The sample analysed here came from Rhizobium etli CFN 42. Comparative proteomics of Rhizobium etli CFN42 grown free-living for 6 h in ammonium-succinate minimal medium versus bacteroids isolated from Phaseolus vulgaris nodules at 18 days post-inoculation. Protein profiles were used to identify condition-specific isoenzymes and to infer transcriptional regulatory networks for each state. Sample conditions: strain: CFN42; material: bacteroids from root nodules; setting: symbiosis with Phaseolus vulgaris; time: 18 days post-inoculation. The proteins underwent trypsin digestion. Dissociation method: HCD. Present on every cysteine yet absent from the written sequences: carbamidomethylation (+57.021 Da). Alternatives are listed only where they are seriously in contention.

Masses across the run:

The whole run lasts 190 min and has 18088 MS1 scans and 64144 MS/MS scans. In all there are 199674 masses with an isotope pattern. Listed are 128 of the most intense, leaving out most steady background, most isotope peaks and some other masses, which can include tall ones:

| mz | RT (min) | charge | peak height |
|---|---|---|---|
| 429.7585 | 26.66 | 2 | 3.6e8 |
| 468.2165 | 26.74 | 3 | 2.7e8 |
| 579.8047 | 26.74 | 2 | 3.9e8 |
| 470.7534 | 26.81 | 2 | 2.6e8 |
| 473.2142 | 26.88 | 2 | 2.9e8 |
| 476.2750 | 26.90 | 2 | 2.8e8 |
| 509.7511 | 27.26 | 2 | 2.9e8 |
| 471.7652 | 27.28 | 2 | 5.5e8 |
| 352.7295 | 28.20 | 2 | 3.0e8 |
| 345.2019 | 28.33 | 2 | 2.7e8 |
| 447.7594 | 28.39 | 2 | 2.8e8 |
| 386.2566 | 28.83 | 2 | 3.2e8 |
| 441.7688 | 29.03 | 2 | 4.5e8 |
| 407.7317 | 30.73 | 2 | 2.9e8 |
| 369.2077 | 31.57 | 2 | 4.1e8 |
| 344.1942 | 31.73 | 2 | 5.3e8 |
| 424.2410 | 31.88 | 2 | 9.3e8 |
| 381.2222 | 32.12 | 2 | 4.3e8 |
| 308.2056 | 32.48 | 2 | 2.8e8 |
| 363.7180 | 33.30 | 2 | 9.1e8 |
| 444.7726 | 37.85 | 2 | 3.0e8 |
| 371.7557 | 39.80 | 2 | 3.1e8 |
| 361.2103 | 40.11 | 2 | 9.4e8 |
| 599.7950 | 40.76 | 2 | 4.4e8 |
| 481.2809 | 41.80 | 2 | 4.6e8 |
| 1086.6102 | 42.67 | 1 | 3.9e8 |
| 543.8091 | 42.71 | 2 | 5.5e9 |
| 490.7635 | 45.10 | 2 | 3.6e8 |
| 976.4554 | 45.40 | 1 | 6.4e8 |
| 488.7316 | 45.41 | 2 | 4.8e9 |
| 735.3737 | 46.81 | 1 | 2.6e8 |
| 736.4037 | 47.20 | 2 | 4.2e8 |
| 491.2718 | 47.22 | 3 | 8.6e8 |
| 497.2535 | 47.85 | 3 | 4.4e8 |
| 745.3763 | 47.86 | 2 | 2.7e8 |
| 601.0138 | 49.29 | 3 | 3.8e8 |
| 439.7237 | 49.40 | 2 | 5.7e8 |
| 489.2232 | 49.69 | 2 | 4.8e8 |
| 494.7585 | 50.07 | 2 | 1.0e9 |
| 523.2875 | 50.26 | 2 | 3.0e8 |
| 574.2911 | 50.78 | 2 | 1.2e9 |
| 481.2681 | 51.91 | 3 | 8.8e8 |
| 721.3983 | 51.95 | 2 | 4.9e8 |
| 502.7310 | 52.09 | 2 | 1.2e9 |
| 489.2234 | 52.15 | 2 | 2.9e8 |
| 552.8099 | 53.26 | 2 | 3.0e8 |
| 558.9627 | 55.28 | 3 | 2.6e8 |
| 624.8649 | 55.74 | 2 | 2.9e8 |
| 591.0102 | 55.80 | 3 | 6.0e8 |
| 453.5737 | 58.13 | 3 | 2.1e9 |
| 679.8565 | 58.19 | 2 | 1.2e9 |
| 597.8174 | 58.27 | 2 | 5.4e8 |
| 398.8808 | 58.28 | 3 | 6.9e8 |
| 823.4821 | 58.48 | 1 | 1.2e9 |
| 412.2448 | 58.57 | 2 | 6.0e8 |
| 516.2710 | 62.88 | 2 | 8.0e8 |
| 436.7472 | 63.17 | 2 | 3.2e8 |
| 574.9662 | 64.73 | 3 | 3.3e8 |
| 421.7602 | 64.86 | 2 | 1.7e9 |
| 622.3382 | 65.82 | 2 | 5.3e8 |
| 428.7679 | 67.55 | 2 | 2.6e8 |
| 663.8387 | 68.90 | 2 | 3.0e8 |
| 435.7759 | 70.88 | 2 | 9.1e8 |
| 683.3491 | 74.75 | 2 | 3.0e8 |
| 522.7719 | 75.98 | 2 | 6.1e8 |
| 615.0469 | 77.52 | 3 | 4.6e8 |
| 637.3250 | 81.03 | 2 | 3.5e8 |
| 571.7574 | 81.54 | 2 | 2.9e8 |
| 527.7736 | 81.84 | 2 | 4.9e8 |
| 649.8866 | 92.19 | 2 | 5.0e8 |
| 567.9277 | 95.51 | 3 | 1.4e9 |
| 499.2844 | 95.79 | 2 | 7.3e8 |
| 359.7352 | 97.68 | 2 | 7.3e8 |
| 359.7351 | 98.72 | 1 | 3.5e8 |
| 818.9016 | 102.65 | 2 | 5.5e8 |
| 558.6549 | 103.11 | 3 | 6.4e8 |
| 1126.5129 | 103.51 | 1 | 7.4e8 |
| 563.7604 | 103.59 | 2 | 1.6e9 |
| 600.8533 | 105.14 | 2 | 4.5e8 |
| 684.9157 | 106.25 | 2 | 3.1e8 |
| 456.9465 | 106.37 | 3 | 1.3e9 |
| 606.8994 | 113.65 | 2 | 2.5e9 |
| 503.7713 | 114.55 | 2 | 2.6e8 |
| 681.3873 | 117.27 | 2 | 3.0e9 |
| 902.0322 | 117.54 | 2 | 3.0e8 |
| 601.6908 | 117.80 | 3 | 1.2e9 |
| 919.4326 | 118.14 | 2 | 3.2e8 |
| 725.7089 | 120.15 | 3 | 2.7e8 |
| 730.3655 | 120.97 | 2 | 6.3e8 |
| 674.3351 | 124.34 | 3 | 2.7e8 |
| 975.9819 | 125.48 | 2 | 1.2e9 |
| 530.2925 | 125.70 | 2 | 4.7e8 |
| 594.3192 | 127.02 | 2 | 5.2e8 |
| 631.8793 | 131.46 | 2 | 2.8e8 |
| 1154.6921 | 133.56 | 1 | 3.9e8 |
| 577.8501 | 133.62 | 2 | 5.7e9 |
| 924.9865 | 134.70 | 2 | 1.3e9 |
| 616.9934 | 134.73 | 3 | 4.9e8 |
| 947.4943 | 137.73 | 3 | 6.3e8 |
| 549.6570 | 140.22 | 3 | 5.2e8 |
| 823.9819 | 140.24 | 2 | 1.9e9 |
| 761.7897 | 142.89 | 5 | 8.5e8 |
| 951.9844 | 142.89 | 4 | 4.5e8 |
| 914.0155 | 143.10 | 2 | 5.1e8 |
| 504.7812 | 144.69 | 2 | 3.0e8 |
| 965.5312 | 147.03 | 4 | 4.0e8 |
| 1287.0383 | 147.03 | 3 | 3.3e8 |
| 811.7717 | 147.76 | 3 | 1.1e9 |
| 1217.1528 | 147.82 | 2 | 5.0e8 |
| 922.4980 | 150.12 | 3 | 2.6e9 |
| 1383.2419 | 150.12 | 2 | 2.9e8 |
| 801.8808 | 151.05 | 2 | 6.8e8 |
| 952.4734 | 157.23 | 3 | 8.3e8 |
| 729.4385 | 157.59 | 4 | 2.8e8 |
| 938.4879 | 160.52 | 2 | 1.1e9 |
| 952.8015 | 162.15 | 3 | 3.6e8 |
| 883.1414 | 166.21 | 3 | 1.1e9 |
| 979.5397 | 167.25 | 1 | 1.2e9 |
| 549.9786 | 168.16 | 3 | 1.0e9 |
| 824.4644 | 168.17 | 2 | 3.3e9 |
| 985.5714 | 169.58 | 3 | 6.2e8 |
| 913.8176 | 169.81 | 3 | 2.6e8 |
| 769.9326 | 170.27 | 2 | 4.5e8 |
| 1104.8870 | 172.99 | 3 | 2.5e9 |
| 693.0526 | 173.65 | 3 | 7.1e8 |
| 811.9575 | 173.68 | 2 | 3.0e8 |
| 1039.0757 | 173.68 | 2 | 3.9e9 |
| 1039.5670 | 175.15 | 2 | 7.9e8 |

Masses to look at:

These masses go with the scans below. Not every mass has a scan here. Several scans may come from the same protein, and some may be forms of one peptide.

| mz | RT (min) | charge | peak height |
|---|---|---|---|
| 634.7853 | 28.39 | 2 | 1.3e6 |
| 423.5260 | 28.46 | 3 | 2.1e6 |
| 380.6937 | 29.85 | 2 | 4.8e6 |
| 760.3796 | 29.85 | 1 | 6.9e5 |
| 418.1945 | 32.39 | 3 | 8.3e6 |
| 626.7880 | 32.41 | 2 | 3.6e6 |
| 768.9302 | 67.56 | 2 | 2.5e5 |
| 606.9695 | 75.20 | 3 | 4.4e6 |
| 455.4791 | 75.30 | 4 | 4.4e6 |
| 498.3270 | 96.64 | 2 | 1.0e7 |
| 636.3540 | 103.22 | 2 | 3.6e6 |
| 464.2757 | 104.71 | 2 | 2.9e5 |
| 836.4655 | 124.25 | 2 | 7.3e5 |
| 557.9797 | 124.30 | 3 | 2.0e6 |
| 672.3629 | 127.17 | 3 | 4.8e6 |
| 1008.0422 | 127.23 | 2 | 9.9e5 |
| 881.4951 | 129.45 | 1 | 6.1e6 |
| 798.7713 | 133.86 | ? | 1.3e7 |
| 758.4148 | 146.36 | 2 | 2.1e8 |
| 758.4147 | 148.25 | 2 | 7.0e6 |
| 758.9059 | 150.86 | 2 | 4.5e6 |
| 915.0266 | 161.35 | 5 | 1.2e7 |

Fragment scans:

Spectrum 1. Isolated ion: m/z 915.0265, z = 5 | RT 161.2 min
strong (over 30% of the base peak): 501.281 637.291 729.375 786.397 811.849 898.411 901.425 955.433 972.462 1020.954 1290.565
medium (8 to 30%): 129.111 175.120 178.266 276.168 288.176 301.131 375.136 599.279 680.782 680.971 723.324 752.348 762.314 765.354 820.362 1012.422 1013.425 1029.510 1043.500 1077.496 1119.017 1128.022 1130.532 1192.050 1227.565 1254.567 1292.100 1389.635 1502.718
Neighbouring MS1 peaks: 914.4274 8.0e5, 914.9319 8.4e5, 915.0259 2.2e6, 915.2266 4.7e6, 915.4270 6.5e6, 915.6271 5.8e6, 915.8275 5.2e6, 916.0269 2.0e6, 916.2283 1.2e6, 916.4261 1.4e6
Top candidate: no peptide assigned

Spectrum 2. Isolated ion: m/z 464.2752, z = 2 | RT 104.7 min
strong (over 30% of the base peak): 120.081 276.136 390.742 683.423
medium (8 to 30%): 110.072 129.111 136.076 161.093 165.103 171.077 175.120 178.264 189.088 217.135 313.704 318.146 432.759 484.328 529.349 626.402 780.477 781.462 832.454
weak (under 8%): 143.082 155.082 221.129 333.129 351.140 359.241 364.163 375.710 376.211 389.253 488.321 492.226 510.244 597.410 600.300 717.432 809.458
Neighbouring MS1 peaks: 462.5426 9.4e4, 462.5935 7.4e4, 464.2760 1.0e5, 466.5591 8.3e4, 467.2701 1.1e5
Top candidate: FPGPGLAIR
How sure: confident
Fragment annotation: 120.081 imm. F | 683.423 y7 | 390.742 y8 2+ | 313.704 y6 2+ | 175.120 y1 | 626.402 y6 | 529.349 y5 | 780.477 y8 | 217.135 a2 | 155.082 int PG | 359.241 y3

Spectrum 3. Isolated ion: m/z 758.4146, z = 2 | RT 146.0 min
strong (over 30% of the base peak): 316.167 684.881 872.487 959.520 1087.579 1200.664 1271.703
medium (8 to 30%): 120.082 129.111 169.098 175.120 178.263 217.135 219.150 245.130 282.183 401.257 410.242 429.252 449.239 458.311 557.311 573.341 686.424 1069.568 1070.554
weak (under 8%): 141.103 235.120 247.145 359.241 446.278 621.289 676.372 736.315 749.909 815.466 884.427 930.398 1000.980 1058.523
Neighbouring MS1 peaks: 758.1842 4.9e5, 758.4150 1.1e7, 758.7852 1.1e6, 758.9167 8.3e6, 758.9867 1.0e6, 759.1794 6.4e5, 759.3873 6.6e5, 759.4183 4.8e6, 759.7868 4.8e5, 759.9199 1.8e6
Top candidate: FPALQSGEIDVLAR
How sure: confident
Fragment annotation: 959.520 y9 | 1087.579 y10 | 1271.703 y12 | 1200.664 y11 | 316.167 b3 | 872.487 y8 | 684.881 y13 2+ | 245.130 b2 | 1070.554 y10-NH3 | 458.311 y4 | 217.135 a2 | 282.183 int PAL | 401.257 a4 | 169.098 int PA | 120.082 imm. F | 429.252 b4 | 557.311 b5 | 410.242 int PALQ | 175.120 y1 | 686.424 y6 | 1069.568 y10-H2O | 573.341 y5 | 749.909 p-NH3 2+ | 815.466 y7 | 359.241 y3 | 676.372 y13-NH3 2+ | 1058.523 b10 | 141.103 int PA-CO

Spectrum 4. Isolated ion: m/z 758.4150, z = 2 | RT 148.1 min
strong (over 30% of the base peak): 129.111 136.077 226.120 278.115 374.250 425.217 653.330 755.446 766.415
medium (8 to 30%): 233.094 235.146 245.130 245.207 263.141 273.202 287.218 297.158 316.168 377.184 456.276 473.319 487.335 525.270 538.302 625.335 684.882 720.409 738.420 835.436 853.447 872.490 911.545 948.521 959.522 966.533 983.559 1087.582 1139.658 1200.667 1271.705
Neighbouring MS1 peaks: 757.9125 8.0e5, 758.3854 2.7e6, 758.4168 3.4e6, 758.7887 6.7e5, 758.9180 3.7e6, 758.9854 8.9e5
The same precursor as scan 3, but 2 min later. Shared peaks include scan 3's b2, b3, y8, y9, y10, y11, y12 and y13 2+.
Top candidate: FPALQSGEIDVLAR
How sure: probable
Fragment annotation: 959.522 y9 | 1087.582 y10 | 316.168 b3 | 1200.667 y11 | 1271.705 y12 | 684.882 y13 2+ | 872.490 y8 | 245.130 b2

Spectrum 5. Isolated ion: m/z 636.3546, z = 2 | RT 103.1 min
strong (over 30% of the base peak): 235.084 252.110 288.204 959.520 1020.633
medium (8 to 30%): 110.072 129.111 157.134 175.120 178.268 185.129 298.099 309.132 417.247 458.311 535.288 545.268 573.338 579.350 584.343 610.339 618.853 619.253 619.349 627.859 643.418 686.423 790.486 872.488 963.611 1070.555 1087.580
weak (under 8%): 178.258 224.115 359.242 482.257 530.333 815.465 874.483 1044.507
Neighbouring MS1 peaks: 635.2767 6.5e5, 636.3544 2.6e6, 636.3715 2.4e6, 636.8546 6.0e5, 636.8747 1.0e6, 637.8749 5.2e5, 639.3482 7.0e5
Compared with scan 3, the neutral mass is about 244.12 Da lighter. Recurring here: that scan's y3, y4, y5, y6, y7, y8, y9 and y10. Moved by the same mass: that scan's b4 to 185.129 (b2 here).
Top candidate: ALQSGEIDVLAR
How sure: confident
Fragment annotation: 959.520 y9 | 872.488 y8 | 175.120 y1 | 157.134 a2 | 535.288 y10-H2O 2+ | 573.338 y5 | 686.423 y6 | 458.311 y4 | 1087.580 y10 | 1070.555 y10-NH3 | 185.129 b2 | 359.242 y3 | 815.465 y7

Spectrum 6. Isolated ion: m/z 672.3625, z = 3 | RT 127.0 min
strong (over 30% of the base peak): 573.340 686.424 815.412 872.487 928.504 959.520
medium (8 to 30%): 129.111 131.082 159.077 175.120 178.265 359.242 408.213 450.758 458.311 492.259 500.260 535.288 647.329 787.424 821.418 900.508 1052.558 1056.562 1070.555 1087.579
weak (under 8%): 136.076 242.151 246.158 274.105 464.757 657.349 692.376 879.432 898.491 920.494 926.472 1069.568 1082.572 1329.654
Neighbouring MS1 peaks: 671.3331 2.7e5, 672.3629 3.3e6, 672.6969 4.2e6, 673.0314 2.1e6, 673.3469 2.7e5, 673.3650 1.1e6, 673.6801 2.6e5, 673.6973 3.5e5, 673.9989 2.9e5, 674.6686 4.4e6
Relative to scan 4, the neutral mass is about 499.25 Da heavier. Recurring here: that scan's y8, y9 and y10. Shifted by that mass: scan 4's b3 to 815.412 (b8 here).
Top candidate: SAANRFPALQSGEIDVLAR
How sure: confident
Fragment annotation: 959.520 y9 | 815.412 b8 | 872.487 y8 | 928.504 b9 | 573.340 y5 | 686.424 y6 | 1087.579 y10 | 458.311 y4 | 647.329 b6 | 1070.555 y10-NH3 | 131.082 a2 | 900.508 a9 | 1056.562 b10 | 175.120 y1 | 159.077 b2 | 535.288 y10-H2O 2+ | 500.260 b5 | 359.242 y3 | 787.424 a8 | 408.213 b8 2+ | 246.158 y2 | 464.757 b9 2+ | 1329.654 b13 | 242.151 int LQ | 920.494 y17-NH3 2+ | 1069.568 y10-H2O | 274.105 int SGE

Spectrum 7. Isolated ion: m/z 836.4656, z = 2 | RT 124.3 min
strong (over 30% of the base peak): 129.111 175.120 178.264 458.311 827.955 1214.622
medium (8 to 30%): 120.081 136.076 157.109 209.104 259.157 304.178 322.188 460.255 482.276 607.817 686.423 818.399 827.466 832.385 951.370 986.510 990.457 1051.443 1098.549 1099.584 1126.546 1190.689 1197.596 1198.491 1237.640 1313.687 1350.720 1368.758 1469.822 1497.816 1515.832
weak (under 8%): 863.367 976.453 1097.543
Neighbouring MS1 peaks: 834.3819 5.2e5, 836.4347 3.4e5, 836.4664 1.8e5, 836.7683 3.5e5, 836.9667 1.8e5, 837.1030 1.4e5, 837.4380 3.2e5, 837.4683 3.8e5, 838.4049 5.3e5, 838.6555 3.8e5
Compared with scan 3, the neutral mass is about 156.10 Da heavier. The peaks in common include that scan's y1, y4 and y6. Moved by the same mass: that scan's b10 to 1214.622 (b11 here).
Top candidate: RFPALQSGEIDVLAR
How sure: confident
Fragment annotation: 1214.622 b11 | 827.955 p-NH3 2+ | 458.311 y4 | 175.120 y1 | 1368.758 y13 | 1497.816 b14 | 827.466 p-H2O 2+ | 1515.832 y14 | 986.510 b9 | 1313.687 b12 | 120.081 imm. F | 1469.822 a14 | 304.178 b2 | 1197.596 b11-NH3 | 157.109 y1-H2O | 686.423 y6 | 607.817 b11 2+

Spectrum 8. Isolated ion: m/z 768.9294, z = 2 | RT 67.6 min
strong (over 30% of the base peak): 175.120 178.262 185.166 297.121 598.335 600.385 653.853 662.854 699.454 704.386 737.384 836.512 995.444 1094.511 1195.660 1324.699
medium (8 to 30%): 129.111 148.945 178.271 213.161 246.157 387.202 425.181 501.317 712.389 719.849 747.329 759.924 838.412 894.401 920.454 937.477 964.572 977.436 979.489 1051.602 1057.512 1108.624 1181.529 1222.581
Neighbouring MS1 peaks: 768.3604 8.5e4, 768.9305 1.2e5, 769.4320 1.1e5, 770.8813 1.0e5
Top candidate: LVESGSQHVVALAAR
How sure: confident
Fragment annotation: 662.854 y13 2+ | 600.385 y6 | 836.512 y8 | 175.120 y1 | 185.166 a2 | 1324.699 y13 | 653.853 y13-H2O 2+ | 1195.660 y12 | 699.454 y7 | 598.335 y12 2+ | 712.389 y14 2+ | 213.161 b2 | 1108.624 y11 | 246.157 y2 | 501.317 y5 | 1051.602 y10 | 964.572 y9 | 937.477 b9 | 759.924 p-H2O 2+ | 838.412 b8 | 920.454 b9-NH3

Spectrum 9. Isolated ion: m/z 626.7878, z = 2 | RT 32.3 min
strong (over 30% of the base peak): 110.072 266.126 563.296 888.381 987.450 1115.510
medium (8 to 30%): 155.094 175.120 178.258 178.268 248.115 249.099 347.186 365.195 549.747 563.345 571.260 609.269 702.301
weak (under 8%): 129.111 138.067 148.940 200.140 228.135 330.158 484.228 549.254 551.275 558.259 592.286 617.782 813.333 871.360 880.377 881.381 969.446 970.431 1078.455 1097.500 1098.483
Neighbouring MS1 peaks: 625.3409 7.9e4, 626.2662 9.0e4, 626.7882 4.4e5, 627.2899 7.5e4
Top candidate: HQVWMSHGDR
How sure: confident
Fragment annotation: 987.450 y8 | 888.381 y7 | 110.072 imm. H | 266.126 b2 | 1115.510 y9 | 249.099 b2-NH3 | 175.120 y1 | 702.301 y6 | 347.186 b3-H2O | 365.195 b3 | 571.260 y5 | 549.747 y9-NH3 2+ | 248.115 b2-H2O | 1098.483 y9-NH3 | 484.228 y4 | 200.140 int QV-CO | 549.254 y9-H2O 2+ | 617.782 p-H2O 2+ | 558.259 y9 2+ | 970.431 y8-NH3 | 1078.455 b9 | 228.135 int QV | 551.275 b4 | 871.360 y7-NH3 | 1097.500 y9-H2O | 969.446 y8-H2O

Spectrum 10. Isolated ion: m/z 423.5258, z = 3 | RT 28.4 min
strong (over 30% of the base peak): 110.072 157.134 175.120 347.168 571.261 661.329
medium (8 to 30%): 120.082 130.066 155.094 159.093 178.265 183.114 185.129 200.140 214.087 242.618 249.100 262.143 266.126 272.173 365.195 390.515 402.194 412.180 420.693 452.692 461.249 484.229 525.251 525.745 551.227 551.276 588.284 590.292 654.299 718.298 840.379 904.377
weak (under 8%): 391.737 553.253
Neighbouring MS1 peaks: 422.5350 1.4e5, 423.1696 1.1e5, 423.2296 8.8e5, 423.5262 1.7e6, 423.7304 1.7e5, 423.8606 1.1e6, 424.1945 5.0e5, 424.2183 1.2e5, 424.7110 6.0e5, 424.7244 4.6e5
Against scan 9, this peptide measures about 15.99 Da heavier. Shared peaks include that scan's b2, b3, b4, y1, y4 and y5. Shifted by that mass: scan 9's y6 to 718.298, y7 to 904.377.
Top candidate: HQVWM(ox)SHGDR
How sure: confident
Fragment annotation: 110.072 imm. H | 347.168 y3 | 175.120 y1 | 571.261 y5 | 402.194 p-CH4SO 3+ | 654.299 y6-CH4SO | 266.126 b2 | 484.229 y4 | 840.379 y7-CH4SO | 242.618 y4 2+ | 159.093 imm. W | 365.195 b3 | 249.100 b2-NH3 | 718.298 y6 | 551.276 b4 | 904.377 y7 | 452.692 y7 2+ | 420.693 y7-CH4SO 2+ | 553.253 y5-H2O

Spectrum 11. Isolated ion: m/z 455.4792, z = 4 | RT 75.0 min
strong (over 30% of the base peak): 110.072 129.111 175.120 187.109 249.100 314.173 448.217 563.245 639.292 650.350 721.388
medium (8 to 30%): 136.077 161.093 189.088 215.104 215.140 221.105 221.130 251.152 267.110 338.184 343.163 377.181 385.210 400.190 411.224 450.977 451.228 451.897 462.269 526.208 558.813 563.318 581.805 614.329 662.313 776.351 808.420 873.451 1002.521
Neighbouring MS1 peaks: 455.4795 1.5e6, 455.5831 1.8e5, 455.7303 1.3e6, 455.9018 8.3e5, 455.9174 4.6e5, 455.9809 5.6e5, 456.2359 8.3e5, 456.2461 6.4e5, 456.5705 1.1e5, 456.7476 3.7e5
Top candidate: EHYNLHLLHVDASDR
How sure: confident
Fragment annotation: 563.245 y5 | 110.072 imm. H | 448.217 y4 | 187.109 int VD-CO | 175.120 y1 | 639.292 b5-H2O | 249.100 b2-H2O | 662.313 y6 | 400.190 y7 2+ | 451.228 p-NH3 4+ | 215.104 int VD | 1002.521 b8-H2O | 136.077 imm. Y | 377.181 y3 | 251.152 int LH | 526.208 b4-H2O | 776.351 b6-H2O | 267.110 b2 | 450.977 p-H2O 4+ | 581.805 y10 2+

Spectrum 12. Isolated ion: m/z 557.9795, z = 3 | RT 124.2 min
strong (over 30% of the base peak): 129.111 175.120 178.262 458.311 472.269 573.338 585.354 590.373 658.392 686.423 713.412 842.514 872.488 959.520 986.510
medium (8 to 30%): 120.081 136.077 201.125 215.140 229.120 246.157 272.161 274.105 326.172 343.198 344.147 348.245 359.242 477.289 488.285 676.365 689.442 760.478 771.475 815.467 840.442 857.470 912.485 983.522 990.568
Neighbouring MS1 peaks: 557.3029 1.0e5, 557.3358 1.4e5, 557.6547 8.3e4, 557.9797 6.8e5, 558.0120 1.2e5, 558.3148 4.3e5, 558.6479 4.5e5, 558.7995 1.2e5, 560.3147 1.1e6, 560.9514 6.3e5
Same neutral mass as scan 7, in a different charge state and at about the same time. The peaks in common include that scan's b9, y1, y4 and y6.
Top candidate: RFPALQSGEIDVLAR
How sure: confident
Fragment annotation: 959.520 y9 | 472.269 b4 | 573.338 y5 | 585.354 b5 | 686.423 y6 | 872.488 y8 | 986.510 b9 | 713.412 b6 | 458.311 y4 | 175.120 y1 | 359.242 y3 | 815.467 y7 | 201.125 int ID-CO | 229.120 int ID | 120.081 imm. F | 246.157 y2 | 676.365 y13-NH3 2+ | 840.442 b8-NH3 | 274.105 int SGE | 857.470 b8

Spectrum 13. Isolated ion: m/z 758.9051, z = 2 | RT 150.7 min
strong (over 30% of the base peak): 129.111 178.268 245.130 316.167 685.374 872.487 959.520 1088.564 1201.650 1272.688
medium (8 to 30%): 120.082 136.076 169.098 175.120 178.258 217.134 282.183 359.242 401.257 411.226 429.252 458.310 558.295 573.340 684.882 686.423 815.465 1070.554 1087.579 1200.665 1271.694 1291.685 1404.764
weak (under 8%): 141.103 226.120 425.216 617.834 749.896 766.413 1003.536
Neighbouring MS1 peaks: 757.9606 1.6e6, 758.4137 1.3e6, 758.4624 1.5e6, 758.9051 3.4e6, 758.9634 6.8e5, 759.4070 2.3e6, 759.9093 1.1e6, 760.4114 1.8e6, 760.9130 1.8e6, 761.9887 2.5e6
Compared with scan 4, this peptide measures about 0.98 Da heavier. Recurring here: that scan's b2, b3, y8 and y9. Moved by the same mass, divided by the ion's charge: scan 4's y10 to 1088.564, y11 to 1201.650, y12 to 1272.688, y13 2+ to 685.374.
Top candidate: FPALQ(deam)SGEIDVLAR
How sure: confident
Fragment annotation: 959.520 y9 | 1088.564 y10 | 1272.688 y12 | 1201.650 y11 | 316.167 b3 | 872.487 y8 | 685.374 y13 2+ | 245.130 b2 | 282.183 int PAL | 217.134 a2 | 169.098 int PA | 458.310 y4 | 1070.554 y10-H2O | 401.257 a4 | 175.120 y1 | 429.252 b4 | 120.082 imm. F | 411.226 int PALQ(deam) | 686.423 y6 | 558.295 b5 | 573.340 y5 | 359.242 y3 | 815.465 y7 | 141.103 int PA-CO | 749.896 p-H2O 2+

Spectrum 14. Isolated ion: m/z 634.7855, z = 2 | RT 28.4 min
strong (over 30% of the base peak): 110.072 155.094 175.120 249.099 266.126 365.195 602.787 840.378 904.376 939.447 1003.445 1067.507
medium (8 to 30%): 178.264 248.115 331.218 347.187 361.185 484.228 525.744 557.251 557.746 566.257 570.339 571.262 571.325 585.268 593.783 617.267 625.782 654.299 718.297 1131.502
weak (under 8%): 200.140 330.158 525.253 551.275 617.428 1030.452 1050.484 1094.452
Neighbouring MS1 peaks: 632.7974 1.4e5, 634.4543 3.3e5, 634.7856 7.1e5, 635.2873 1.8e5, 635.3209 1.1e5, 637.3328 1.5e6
The same neutral mass as scan 10, in a different charge state and at about the same time. Recurring here: scan 10's b2, b3, b4, y1, y4, y5, y6 and y7.
Top candidate: HQVWM(ox)SHGDR
How sure: confident
Fragment annotation: 266.126 b2 | 939.447 y8-CH4SO | 602.787 p-CH4SO 2+ | 1003.445 y8 | 110.072 imm. H | 840.378 y7-CH4SO | 904.376 y7 | 249.099 b2-NH3 | 175.120 y1 | 1067.507 y9-CH4SO | 365.195 b3 | 1131.502 y9 | 347.187 b3-H2O | 557.746 y9-NH3 2+ | 571.262 y5 | 654.299 y6-CH4SO | 248.115 b2-H2O | 625.782 p-H2O 2+ | 557.251 y9-H2O 2+ | 484.228 y4 | 566.257 y9 2+ | 718.297 y6 | 1030.452 b9-CH4SO | 551.275 b4 | 1094.452 b9

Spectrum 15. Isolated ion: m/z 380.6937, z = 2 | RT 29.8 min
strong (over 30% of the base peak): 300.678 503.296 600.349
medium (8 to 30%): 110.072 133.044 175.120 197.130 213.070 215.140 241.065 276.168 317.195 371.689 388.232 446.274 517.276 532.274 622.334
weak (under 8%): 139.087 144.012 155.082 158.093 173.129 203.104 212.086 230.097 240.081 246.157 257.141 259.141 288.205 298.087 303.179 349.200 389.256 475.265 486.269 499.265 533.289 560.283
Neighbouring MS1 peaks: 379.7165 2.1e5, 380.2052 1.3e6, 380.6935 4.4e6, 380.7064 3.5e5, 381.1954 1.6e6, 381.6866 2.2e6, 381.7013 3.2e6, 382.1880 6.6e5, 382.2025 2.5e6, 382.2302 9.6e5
Top candidate: CPGGITR
How sure: confident
Fragment annotation: 503.296 y5 | 300.678 y6 2+ | 600.349 y6 | 175.120 y1 | 133.044 a1 | 446.274 y4 | 371.689 p-H2O 2+ | 197.130 int IT-H2O | 215.140 int IT | 276.168 y2 | 259.141 y2-NH3 | 158.093 y1-NH3 | 230.097 a2 | 389.256 y3 | 486.269 y5-NH3 | 240.081 b2-H2O | 155.082 int PG

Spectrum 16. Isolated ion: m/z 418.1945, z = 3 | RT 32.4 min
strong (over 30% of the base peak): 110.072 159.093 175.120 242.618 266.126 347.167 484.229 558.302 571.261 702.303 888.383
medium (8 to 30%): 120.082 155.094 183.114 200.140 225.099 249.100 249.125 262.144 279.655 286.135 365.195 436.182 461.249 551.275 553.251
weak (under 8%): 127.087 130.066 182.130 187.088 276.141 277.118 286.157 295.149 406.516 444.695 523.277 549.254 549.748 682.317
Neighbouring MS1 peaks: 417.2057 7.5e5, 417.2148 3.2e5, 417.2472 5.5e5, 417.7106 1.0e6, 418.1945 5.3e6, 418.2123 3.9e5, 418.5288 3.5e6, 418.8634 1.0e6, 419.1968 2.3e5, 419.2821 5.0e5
Same neutral mass as scan 9, in a different charge state and at about the same time. Shared peaks include that scan's b2, b3, b4, y1, y4, y5, y6 and y7.
Top candidate: HQVWMSHGDR
How sure: confident
Fragment annotation: 110.072 imm. H | 571.261 y5 | 347.167 y3 | 484.229 y4 | 175.120 y1 | 702.303 y6 | 242.618 y4 2+ | 266.126 b2 | 888.383 y7 | 159.093 imm. W | 365.195 b3 | 551.275 b4 | 249.100 b2-NH3 | 553.251 y5-H2O | 286.135 y5 2+ | 436.182 y7-NH3 2+ | 225.099 int SH | 549.748 y9-NH3 2+ | 444.695 y7 2+ | 682.317 b5 | 276.141 b4 2+ | 523.277 a4 | 286.157 int VW | 549.254 y9-H2O 2+

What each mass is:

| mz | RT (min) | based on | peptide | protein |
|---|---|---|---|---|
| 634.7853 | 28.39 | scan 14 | HQVWM(ox)SHGDR | guaA |
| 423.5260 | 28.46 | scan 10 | HQVWM(ox)SHGDR | guaA |
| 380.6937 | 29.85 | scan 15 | CPGGITR | guaA |
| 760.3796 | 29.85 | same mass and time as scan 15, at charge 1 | CPGGITR | guaA |
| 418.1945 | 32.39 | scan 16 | HQVWMSHGDR | guaA |
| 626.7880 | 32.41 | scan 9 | HQVWMSHGDR | guaA |
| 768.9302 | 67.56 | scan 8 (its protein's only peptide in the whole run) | LVESGSQHVVALAAR | vbsP (rests on one peptide) |
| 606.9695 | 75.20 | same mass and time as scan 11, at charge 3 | EHYNLHLLHVDASDR | guaA |
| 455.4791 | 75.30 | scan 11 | EHYNLHLLHVDASDR | guaA |
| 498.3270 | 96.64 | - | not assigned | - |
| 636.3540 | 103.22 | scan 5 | ALQSGEIDVLAR | aapJ |
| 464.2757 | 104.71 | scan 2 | FPGPGLAIR | guaA |
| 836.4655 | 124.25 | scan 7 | RFPALQSGEIDVLAR | aapJ |
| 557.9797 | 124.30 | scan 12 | RFPALQSGEIDVLAR | aapJ |
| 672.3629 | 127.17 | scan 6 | SAANRFPALQSGEIDVLAR | aapJ |
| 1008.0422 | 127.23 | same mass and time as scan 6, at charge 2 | SAANRFPALQSGEIDVLAR | aapJ |
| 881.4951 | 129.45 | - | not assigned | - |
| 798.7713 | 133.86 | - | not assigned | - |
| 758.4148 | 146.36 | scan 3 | FPALQSGEIDVLAR | aapJ |
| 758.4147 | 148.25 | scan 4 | FPALQSGEIDVLAR | aapJ |
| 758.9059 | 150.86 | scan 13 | FPALQ(deam)SGEIDVLAR | aapJ |
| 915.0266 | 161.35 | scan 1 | not assigned | - |

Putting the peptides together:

- Scans 2, 9, 10, 11, 14, 15 and 16: 4 peptides of GMP synthase [glutamine-hydrolyzing] (guaA, Q2KDG7). These scans cover residues 132-141, 274-288 and 398-413 of its 520 residues.
- Scans 3, 4, 5, 6, 7, 12 and 13: 4 peptides of General L-amino acid ABC transporter, substrate-binding protein (aapJ, Q2K902). These scans cover residues 91-109 of its 348 residues.